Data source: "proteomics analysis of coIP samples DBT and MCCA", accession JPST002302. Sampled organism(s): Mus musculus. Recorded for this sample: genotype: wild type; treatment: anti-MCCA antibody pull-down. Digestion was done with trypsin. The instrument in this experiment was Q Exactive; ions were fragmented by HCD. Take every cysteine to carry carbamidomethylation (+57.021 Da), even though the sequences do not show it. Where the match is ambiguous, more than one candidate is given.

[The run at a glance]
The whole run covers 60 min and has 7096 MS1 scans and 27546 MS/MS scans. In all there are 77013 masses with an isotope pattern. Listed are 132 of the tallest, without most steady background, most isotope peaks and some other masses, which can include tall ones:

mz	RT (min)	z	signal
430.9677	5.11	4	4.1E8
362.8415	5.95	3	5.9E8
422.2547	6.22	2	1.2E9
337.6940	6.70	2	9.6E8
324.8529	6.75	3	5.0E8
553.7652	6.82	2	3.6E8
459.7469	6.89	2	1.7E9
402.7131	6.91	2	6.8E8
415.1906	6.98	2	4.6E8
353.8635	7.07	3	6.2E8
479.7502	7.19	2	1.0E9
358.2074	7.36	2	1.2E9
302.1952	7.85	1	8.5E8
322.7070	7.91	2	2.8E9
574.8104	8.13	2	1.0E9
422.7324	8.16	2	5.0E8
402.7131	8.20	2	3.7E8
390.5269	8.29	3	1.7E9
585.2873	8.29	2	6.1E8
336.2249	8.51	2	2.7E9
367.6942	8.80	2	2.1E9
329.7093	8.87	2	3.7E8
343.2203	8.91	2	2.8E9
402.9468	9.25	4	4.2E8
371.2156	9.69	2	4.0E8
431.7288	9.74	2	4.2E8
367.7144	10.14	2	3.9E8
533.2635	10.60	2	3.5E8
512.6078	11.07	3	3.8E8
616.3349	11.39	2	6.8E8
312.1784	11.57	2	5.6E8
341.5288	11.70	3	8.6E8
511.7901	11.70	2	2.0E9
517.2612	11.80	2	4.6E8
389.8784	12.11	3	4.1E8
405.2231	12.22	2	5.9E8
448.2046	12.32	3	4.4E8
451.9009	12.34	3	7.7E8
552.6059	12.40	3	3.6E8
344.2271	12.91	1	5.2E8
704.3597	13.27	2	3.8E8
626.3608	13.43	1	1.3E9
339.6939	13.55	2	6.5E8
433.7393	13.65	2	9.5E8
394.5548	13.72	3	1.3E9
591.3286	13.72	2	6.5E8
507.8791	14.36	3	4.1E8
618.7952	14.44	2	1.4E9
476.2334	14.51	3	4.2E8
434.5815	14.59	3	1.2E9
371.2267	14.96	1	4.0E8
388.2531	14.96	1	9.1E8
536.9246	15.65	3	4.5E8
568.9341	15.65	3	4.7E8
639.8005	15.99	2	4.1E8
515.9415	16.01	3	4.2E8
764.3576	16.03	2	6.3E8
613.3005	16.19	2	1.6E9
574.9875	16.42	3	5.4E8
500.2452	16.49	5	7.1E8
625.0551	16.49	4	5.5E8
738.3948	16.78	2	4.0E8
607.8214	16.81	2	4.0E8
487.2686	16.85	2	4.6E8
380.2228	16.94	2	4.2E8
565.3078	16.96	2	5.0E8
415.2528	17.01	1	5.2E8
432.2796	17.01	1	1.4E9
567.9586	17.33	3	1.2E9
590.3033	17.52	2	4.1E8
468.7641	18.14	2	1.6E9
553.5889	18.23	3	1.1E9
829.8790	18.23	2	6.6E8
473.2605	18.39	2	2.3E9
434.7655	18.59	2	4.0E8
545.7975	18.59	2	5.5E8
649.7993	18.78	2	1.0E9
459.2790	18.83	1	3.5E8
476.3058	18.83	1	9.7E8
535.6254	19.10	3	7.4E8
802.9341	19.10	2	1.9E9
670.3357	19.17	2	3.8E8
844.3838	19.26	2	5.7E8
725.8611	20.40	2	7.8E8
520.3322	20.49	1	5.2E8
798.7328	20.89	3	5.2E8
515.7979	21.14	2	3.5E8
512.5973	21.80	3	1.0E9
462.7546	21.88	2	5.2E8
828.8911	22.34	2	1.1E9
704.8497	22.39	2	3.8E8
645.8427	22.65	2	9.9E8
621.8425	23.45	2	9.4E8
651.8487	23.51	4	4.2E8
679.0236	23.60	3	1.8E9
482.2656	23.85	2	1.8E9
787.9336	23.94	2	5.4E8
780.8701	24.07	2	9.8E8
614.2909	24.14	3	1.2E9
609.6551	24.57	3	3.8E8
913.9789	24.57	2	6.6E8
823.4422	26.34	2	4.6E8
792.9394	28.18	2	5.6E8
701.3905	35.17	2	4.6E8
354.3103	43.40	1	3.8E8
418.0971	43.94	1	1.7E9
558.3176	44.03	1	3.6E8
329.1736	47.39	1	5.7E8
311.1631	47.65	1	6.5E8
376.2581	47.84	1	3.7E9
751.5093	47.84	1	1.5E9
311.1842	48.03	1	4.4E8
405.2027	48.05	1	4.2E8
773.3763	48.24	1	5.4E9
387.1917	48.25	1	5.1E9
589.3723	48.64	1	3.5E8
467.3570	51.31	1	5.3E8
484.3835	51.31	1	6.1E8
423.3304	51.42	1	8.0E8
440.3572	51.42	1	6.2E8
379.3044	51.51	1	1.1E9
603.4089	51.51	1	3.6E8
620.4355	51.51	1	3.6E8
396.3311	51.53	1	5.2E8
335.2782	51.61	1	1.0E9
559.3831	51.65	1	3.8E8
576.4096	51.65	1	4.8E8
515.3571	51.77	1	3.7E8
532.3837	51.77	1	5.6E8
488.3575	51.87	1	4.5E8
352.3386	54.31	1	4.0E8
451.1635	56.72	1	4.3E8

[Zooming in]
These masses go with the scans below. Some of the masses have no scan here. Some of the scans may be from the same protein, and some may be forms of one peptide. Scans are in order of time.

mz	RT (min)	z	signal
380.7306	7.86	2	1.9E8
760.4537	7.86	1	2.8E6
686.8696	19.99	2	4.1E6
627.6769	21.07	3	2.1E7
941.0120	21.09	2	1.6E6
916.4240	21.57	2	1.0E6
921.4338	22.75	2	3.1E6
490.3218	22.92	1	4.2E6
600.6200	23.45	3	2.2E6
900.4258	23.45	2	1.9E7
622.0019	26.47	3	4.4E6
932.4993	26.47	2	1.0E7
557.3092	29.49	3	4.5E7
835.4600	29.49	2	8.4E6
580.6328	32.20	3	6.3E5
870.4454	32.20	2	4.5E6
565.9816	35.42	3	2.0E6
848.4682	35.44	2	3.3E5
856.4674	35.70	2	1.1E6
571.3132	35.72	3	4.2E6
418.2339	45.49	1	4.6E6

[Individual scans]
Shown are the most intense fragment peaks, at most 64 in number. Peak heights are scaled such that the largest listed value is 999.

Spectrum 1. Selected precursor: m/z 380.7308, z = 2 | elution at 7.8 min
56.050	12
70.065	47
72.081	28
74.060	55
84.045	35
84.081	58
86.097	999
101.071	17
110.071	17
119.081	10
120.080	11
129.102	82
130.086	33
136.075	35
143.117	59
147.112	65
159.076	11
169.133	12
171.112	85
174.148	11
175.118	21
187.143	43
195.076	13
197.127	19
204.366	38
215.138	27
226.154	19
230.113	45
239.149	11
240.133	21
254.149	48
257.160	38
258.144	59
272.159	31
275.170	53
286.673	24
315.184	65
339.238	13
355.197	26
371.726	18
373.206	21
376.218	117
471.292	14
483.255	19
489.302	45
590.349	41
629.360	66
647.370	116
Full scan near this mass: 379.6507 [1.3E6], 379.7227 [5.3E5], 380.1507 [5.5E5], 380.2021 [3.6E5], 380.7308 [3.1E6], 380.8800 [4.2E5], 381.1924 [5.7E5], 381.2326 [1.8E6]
Top candidate: LGTLTQK (very strong)
Protein: Alpha-actinin-2 (Actn2, Q9JI91) (or a close relative)
Annotated peaks:
y1 147.11
y2 275.17
y3 376.22
y4 489.30
y5 590.35
y6 647.37
b2 171.11
b3 272.16
y1-H2O 129.10
y1-NH3 130.09
y2-H2O 257.16
y2-NH3 258.14
y4-H2O 471.29
y5-H2O 2+ 286.67
y6-H2O 629.36
y6-H2O 2+ 315.18
b3-H2O 254.15
a2 143.12
prec-H2O 2+ 371.73
int(GT) 159.08
int(TL-CO) 187.14
int(TL-H2O) 197.13
int(TL) 215.14
int(TQ) 230.11
int(GTLT) 373.21
imm T 74.06
imm Q-NH3 84.05
imm K-NH3 84.08
imm L/I 86.10
imm Q 101.07

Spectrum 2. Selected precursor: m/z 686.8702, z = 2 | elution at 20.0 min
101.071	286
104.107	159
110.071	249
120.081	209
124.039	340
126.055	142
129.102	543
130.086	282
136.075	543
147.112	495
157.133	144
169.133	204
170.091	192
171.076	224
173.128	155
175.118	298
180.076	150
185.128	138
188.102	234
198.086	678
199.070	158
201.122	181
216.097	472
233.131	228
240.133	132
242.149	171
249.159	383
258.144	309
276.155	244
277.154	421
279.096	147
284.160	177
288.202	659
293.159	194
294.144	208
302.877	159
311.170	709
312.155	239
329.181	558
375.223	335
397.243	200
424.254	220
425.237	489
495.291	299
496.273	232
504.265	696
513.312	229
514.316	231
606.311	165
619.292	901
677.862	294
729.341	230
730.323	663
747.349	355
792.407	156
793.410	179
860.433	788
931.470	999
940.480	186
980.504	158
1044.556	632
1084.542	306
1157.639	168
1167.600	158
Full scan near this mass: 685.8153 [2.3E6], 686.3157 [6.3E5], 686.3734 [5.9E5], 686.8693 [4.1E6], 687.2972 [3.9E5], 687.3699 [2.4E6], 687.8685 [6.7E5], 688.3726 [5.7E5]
Top candidate: QSILAIQN[Deamidated]EVEK (very strong)
Protein: Alpha-actinin-2 (Actn2, Q9JI91)
Annotated peaks:
y1 147.11
y2 276.16
y3 375.22
y4 504.27
y5 619.29
y6 747.35
y7 860.43
y8 931.47
y9 1044.56
y10 1157.64
b2 216.10
b3 329.18
y1-H2O 129.10
y1-NH3 130.09
y2-H2O 258.14
y6-H2O 729.34
y6-NH3 730.32
b2-H2O 198.09
b2-NH3 199.07
b3-H2O 311.17
b3-NH3 312.16
b4-H2O 424.25
b4-NH3 425.24
b5-H2O 495.29
b5-NH3 496.27
b9-H2O 980.50
a1 101.07
a2 188.10
prec-H2O 2+ 677.86
int(LA-CO) 157.13
int(SI-CO) 173.13
int(LA) 185.13
int(SI) 201.12
int(IQ) 242.15

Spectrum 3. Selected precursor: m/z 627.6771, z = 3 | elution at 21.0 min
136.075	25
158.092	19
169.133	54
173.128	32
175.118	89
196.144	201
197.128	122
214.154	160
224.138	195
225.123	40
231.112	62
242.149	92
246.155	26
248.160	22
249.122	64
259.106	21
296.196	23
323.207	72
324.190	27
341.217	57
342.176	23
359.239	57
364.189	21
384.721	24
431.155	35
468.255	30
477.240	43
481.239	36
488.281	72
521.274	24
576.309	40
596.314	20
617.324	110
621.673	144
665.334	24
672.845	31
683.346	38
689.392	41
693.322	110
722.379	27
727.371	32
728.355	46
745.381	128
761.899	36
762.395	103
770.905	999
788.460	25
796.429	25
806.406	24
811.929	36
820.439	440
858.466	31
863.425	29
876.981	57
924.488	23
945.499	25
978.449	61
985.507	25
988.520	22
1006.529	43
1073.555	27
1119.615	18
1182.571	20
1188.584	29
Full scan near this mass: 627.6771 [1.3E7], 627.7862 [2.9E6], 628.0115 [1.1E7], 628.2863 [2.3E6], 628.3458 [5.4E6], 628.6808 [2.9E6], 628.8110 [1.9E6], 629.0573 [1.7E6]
Top candidate: QLVPVRDQSLQEELAR (very strong)
Protein: Alpha-actinin-2 (Actn2, Q9JI91)
Annotated peaks:
y1 175.12
y2 246.16
y3 359.24
y4 488.28
y5 617.32
y6 745.38
y7 858.47
y8 945.50
y9 1073.56
y10 1188.58
y11 2+ 672.85
y12 2+ 722.38
y13 2+ 770.91
y14 2+ 820.44
y15 2+ 876.98
b2 242.15
b3 341.22
b13 2+ 761.90
y1-NH3 158.09
y6-H2O 727.37
y6-NH3 728.36
y6-H2O 2+ 364.19
y13-NH3 2+ 762.40
y14-NH3 2+ 811.93
b2-H2O 224.14
b2-NH3 225.12
b3-H2O 323.21
b3-NH3 324.19
b9-NH3 1006.53
b10-NH3 1119.62
a2 214.15
prec-H2O 3+ 621.67
int(VP-CO) 169.13
int(VP) 197.13
int(VPV) 296.20
int(PVRD) 468.26
int(PVRDQ) 596.31
int(PVRDQS) 683.35

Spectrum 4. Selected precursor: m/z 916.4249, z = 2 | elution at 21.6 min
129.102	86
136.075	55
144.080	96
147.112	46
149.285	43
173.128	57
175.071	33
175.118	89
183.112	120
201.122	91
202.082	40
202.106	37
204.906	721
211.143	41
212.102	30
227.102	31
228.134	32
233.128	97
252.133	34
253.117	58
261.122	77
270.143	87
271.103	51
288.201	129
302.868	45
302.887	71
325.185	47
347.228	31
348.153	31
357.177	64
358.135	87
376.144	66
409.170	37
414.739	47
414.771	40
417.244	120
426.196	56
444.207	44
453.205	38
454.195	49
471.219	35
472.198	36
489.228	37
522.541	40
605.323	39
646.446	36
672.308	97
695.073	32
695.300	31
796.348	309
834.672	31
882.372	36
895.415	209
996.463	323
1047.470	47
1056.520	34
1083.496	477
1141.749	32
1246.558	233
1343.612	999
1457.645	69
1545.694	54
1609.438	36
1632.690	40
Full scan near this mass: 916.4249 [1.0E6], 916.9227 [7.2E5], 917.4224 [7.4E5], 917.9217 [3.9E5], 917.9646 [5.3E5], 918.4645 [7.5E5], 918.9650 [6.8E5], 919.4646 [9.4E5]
Top candidate: ISSSNPYSTVTM[Dioxidation]DELR (strong)
Protein: Alpha-actinin-2 (Actn2, Q9JI91)
Annotated peaks:
y1 175.12
y2 288.20
y3 417.24
y5 695.30
y6 796.35
y7 895.42
y8 996.46
y9 1083.50
y10 1246.56
y11 1343.61
y11 2+ 672.31
y12 1457.65
b2 201.12
b5 489.23
b2-H2O 183.11
b3-H2O 270.14
b4-H2O 357.18
b5-H2O 471.22
b5-NH3 472.20
a2 173.13
int(SS) 175.07
int(SN) 202.08
int(NP) 212.10
int(PY-CO) 233.13
int(PY) 261.12
int(PYS) 348.15
int(SSSN) 376.14
imm Y 136.08

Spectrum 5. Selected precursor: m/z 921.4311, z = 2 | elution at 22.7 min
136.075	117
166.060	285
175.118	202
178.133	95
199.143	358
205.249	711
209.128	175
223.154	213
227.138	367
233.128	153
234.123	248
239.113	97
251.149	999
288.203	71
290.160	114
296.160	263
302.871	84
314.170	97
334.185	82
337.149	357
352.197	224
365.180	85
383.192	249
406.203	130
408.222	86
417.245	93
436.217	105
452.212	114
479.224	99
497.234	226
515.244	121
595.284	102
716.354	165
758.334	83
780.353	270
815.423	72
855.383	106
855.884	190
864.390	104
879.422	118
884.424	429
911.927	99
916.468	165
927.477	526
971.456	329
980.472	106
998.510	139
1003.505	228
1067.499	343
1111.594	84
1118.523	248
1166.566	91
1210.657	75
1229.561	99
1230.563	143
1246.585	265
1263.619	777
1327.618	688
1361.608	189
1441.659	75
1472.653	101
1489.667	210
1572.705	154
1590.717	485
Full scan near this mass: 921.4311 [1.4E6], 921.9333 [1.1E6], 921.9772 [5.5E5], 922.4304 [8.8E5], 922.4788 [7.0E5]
Against scan 4, the neutral mass is about 10.01 Da heavier. The peaks in common include that scan's y1, y2 and y3.
Top candidate: [Delta:H(2)C(2)]-ISSSNPYSTVTM[Oxidation]DELR (strong)
Protein: Alpha-actinin-2 (Actn2, Q9JI91)
Annotated peaks:
y1 175.12
y2 288.20
y3 417.25
y6 780.35
y7 879.42
y8 980.47
y9 1067.50
y10 1230.56
y11 1327.62
y12 1441.66
b2 227.14
b3 314.17
b5 515.24
y6-CH4SO 716.35
y7-CH4SO 815.42
y8-CH4SO 916.47
y9-CH4SO 1003.51
y10-CH4SO 1166.57
y11-CH4SO 1263.62
b2-H2O 209.13
b3-H2O 296.16
b4-H2O 383.19
b5-H2O 497.23
b7-NH3 758.33
a2 199.14
imm Y 136.08
Probably co-isolated: LHTQDQFSPFSFSSGR [z=2] - b2 251.15, b3 352.20, y4 406.20, b5 595.28, y8 884.42, y9 971.46, y10 1118.52, y11 1246.59, y12 1361.61, y13 1489.67, y14 1590.72

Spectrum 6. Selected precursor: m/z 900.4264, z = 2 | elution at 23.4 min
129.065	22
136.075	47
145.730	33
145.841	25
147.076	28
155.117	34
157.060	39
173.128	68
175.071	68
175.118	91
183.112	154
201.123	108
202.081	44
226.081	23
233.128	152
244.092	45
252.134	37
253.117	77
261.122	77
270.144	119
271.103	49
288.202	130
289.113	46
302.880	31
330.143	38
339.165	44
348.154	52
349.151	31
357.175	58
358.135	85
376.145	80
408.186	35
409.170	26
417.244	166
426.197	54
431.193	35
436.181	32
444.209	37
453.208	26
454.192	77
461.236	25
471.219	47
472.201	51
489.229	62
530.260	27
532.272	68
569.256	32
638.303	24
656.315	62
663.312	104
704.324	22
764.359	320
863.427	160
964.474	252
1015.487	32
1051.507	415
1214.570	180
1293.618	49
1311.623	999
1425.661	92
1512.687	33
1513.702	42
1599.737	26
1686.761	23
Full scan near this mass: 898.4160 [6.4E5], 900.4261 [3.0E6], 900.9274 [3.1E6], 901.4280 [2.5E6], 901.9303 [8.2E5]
Against scan 4, the neutral mass is about 32.00 Da lighter. The peaks in common include scan 4's b2, b5, y1, y2 and y3. Moved by the same mass: scan 4's y5 to 663.31, y6 to 764.36, y7 to 863.43, y8 to 964.47, y9 to 1051.51.
Top candidate: ISSSNPYSTVTMDELR (very strong)
Protein: Alpha-actinin-2 (Actn2, Q9JI91)
Annotated peaks:
y1 175.12
y2 288.20
y3 417.24
y4 532.27
y5 663.31
y6 764.36
y7 863.43
y8 964.47
y9 1051.51
y10 1214.57
y11 1311.62
y11 2+ 656.32
y12 1425.66
y13 1512.69
y14 1599.74
y15 1686.76
b2 201.12
b5 489.23
y11-H2O 1293.62
y12-H2O 2+ 704.32
b2-H2O 183.11
b3-H2O 270.14
b4-H2O 357.18
b5-H2O 471.22
b5-NH3 472.20
b6-NH3 569.26
a2 173.13
a5 461.24
int(SS-CO) 147.08
int(SS-H2O) 157.06
int(SS) 175.07
int(SN) 202.08
int(PY-CO) 233.13
int(PY) 261.12
int(SSN-H2O) 271.10
int(SSN) 289.11
int(PYS-H2O) 330.14
int(PYS) 348.15
int(SSSN) 376.15
imm Y 136.08
y13 isotope 1513.70

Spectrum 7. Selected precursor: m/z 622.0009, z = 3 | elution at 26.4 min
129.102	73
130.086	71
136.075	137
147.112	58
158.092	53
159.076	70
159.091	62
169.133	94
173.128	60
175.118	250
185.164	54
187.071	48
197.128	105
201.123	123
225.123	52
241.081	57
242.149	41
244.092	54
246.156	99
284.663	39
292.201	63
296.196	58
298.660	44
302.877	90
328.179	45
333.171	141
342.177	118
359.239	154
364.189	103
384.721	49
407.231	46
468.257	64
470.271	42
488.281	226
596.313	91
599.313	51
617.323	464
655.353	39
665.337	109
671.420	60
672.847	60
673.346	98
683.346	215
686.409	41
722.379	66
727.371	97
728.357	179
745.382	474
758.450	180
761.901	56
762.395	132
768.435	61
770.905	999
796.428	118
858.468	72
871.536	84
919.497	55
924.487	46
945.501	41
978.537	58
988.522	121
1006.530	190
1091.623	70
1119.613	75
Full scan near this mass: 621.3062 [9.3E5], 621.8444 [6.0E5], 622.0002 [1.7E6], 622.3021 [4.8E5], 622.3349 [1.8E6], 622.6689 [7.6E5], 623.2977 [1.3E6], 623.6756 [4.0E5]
Against scan 3, the neutral mass is about 17.03 Da lighter. The peaks in common include scan 3's y4, y5, y6, y7, y8, y11 2+, y12 2+ and y13 2+. Shifted by that mass: that scan's b2 to 225.12.
Top candidate: [Gln->pyro-Glu]-QLVPVRDQSLQEELAR (very strong)
Protein: Alpha-actinin-2 (Actn2, Q9JI91)
Annotated peaks:
y1 175.12
y2 246.16
y3 359.24
y4 488.28
y5 617.32
y6 745.38
y7 858.47
y8 945.50
y11 2+ 672.85
y12 2+ 722.38
y13 2+ 770.91
b2 225.12
b8 919.50
b9 1006.53
b10 1119.61
y1-NH3 158.09
y4-H2O 470.27
y5-H2O 599.31
y6-H2O 727.37
y6-NH3 728.36
y6-H2O 2+ 364.19
y13-H2O 2+ 761.90
y13-NH3 2+ 762.40
b9-H2O 988.52
a2 197.13
a3 296.20
a9 978.54
a10 1091.62
int(SL-CO) 173.13
int(SL) 201.12
int(LQ) 242.15
int(DQ) 244.09
int(PVRD) 468.26
int(PVRDQ) 596.31
int(PVRDQS) 683.35
y11 2+ isotope 673.35

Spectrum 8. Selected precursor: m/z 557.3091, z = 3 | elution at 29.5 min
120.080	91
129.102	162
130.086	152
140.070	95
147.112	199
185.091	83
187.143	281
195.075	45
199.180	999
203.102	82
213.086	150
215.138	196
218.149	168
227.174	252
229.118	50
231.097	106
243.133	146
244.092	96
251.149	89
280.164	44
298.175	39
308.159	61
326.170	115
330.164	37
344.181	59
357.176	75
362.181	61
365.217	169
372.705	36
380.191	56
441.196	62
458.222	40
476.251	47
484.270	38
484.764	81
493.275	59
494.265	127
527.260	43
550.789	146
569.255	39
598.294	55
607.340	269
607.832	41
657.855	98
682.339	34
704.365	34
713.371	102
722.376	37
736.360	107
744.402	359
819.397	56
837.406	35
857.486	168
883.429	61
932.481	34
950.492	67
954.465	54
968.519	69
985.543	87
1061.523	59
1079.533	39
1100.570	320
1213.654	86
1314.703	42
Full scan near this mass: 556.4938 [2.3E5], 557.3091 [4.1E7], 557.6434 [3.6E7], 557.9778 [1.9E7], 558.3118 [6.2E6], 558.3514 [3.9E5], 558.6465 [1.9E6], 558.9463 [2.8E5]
Top candidate: LLETIDQLHLEFAK (very strong)
Protein: Alpha-actinin-2 (Actn2, Q9JI91)
Annotated peaks:
y1 147.11
y2 218.15
y3 365.22
y4 494.27
y5 607.34
y6 744.40
y6 2+ 372.71
y7 857.49
y8 985.54
y8 2+ 493.28
y9 1100.57
y9 2+ 550.79
y10 1213.65
y11 1314.70
y11 2+ 657.86
y12 2+ 722.38
b2 227.17
y1-H2O 129.10
y1-NH3 130.09
y4-H2O 476.25
y8-NH3 968.52
y8-H2O 2+ 484.27
y8-NH3 2+ 484.76
y12-H2O 2+ 713.37
a2 199.18
int(TI-CO) 187.14
int(ET-CO) 203.10
int(ET-H2O) 213.09
int(TI) 215.14
int(ID) 229.12
int(ET) 231.10
int(LE) 243.13
int(DQ) 244.09
int(LH) 251.15
int(LET-H2O) 326.17
int(TID) 330.16
int(LET) 344.18
int(IDQ) 357.18
int(HLE-H2O) 362.18
int(HLE) 380.19
int(TIDQ) 458.22
int(HLEF) 527.26
imm F 120.08

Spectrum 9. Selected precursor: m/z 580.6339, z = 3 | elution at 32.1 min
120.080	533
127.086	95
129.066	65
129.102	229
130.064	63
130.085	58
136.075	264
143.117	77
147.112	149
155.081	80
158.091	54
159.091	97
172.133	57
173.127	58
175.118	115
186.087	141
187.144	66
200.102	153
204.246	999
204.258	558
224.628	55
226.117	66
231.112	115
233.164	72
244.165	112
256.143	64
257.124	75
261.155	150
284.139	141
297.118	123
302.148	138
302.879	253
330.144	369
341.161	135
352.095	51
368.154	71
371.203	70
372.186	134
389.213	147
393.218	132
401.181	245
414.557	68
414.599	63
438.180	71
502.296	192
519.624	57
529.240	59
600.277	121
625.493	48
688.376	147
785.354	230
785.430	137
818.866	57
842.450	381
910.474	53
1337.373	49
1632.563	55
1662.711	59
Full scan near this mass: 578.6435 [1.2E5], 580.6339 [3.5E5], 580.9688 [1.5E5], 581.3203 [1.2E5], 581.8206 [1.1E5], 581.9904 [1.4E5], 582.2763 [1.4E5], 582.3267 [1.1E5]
Top candidate: [Gln->pyro-Glu]-QFAAQANAIGPWIQNK (very strong)
Protein: Alpha-actinin-2 (Actn2, Q9JI91)
Annotated peaks:
y1 147.11
y2 261.16
y3 389.21
y4 502.30
y5 688.38
y6 785.43
y6 2+ 393.22
y7 842.45
b3 330.14
b4 401.18
b5 529.24
b6 600.28
b8 785.35
y1-H2O 129.10
y1-NH3 130.09
y3-H2O 371.20
y3-NH3 372.19
a2 231.11
a3 302.15
int(GP-CO) 127.09
int(GP) 155.08
int(AN-CO) 158.09
int(AN) 186.09
int(AQ) 200.10
int(PW-CO) 256.14
int(ANA) 257.12
int(PW) 284.14
int(GPW) 341.16
imm F 120.08
imm W 159.09

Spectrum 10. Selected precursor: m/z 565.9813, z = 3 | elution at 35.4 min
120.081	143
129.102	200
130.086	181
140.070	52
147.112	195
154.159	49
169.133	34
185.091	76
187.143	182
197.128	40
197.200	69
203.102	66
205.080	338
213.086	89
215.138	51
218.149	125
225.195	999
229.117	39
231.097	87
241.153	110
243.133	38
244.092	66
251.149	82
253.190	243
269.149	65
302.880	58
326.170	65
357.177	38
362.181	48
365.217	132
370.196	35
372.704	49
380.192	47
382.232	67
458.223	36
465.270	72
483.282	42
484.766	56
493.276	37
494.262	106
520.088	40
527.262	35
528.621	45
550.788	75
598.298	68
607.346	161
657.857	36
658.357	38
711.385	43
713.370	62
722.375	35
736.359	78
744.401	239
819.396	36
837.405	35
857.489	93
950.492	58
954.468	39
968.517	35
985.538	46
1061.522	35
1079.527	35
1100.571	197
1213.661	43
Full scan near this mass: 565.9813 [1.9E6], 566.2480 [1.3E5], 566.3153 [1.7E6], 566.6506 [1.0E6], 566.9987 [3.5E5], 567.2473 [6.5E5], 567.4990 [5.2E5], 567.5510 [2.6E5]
Relative to scan 8, this peptide measures about 26.02 Da heavier. Shared peaks include that scan's y7, y8, y8 2+, y9, y9 2+, y10, y11 2+ and y12 2+. Shifted by that mass: that scan's b2 to 253.19.
Top candidate: [Delta:H(2)C(2)]-LLETIDQLHLEFAK (strong)
Protein: Alpha-actinin-2 (Actn2, Q9JI91)
Annotated peaks:
y1 147.11
y2 218.15
y3 365.22
y4 494.26
y5 607.35
y6 744.40
y6 2+ 372.70
y7 857.49
y8 985.54
y8 2+ 493.28
y9 1100.57
y9 2+ 550.79
y10 1213.66
y11 2+ 657.86
y12 2+ 722.38
b2 253.19
b3 382.23
b4 483.28
b6 711.39
y1-H2O 129.10
y1-NH3 130.09
y8-NH3 968.52
y8-NH3 2+ 484.77
y12-H2O 2+ 713.37
b4-H2O 465.27
a2 225.20
int(TI-CO) 187.14
int(TI-H2O) 197.13
int(ET-CO) 203.10
int(ET-H2O) 213.09
int(TI) 215.14
int(ID) 229.12
int(ET) 231.10
int(LE) 243.13
int(DQ) 244.09
int(LH) 251.15
int(IDQ) 357.18
int(HLE-H2O) 362.18
int(HLE) 380.19
int(TIDQ) 458.22
int(HLEF) 527.26
imm F 120.08
y11 2+ isotope 658.36

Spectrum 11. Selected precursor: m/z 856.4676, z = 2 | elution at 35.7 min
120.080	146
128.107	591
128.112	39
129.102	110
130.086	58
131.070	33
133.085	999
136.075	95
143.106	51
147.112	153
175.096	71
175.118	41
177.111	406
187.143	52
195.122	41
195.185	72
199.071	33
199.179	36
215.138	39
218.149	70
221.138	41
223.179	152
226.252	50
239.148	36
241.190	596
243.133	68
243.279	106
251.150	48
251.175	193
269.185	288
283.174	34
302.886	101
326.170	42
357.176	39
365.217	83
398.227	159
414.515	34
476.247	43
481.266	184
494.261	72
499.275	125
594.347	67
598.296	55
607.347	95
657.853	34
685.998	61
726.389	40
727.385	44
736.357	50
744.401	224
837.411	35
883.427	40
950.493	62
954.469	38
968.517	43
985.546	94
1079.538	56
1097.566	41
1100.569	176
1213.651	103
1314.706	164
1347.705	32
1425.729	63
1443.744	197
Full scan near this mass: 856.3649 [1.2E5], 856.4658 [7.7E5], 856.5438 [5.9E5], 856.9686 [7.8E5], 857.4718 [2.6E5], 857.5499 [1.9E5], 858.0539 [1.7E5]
Compared with scan 8, this peptide measures about 42.02 Da heavier. The peaks in common include scan 8's y4, y5, y6, y8, y9, y10, y11 and y11 2+. Shifted by that mass: that scan's b2 to 269.19.
Top candidate: [Acetyl]-LLETIDQLHLEFAK (strong)
Protein: Alpha-actinin-2 (Actn2, Q9JI91)
Annotated peaks:
y1 147.11
y2 218.15
y3 365.22
y4 494.26
y5 607.35
y6 744.40
y8 985.55
y9 1100.57
y10 1213.65
y11 1314.71
y11 2+ 657.85
y12 1443.74
b2 269.19
b3 398.23
b4 499.28
b6 727.39
b11 1347.71
y1-H2O 129.10
y1-NH3 130.09
y4-H2O 476.25
y6-H2O 726.39
y12-H2O 1425.73
b2-H2O 251.18
b4-H2O 481.27
b5-H2O 594.35
a1 128.11
a2 241.19
int(TI-CO) 187.14
int(TI) 215.14
int(LE) 243.13
int(LH) 251.15
int(IDQ) 357.18
imm F 120.08

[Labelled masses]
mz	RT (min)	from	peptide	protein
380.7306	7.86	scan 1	LGTLTQK	Actn2 (or a close relative)
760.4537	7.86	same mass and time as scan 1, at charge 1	LGTLTQK	Actn2 (or a close relative)
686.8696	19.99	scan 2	QSILAIQN[Deamidated]EVEK	Actn2
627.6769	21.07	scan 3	QLVPVRDQSLQEELAR	Actn2
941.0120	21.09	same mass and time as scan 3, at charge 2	QLVPVRDQSLQEELAR	Actn2
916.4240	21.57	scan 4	ISSSNPYSTVTM[Dioxidation]DELR	Actn2
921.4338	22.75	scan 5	[Delta:H(2)C(2)]-ISSSNPYSTVTM[Oxidation]DELR	Actn2
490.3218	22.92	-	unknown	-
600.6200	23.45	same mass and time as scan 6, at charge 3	ISSSNPYSTVTMDELR	Actn2
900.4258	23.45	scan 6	ISSSNPYSTVTMDELR	Actn2
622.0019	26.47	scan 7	[Gln->pyro-Glu]-QLVPVRDQSLQEELAR	Actn2
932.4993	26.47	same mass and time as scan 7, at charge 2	[Gln->pyro-Glu]-QLVPVRDQSLQEELAR	Actn2
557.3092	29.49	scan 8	LLETIDQLHLEFAK	Actn2
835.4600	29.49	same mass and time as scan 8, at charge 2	LLETIDQLHLEFAK	Actn2
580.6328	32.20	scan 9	[Gln->pyro-Glu]-QFAAQANAIGPWIQNK	Actn2
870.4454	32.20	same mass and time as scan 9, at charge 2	[Gln->pyro-Glu]-QFAAQANAIGPWIQNK	Actn2
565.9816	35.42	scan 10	[Delta:H(2)C(2)]-LLETIDQLHLEFAK	Actn2
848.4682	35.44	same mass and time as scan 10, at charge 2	[Delta:H(2)C(2)]-LLETIDQLHLEFAK	Actn2
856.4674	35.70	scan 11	[Acetyl]-LLETIDQLHLEFAK	Actn2
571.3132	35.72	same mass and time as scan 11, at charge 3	[Acetyl]-LLETIDQLHLEFAK	Actn2
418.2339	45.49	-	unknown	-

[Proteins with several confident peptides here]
- Scans 1, 2, 3, 4, 5, 6, 7, 8, 9, 10 and 11: 6 peptides of Alpha-actinin-2 (Actn2, Q9JI91). These scans cover residues 493-499, 510-523, 573-584, 593-608, 616-631 and 641-656 of its 894 residues. 1 of the peptides could also come from a close relative.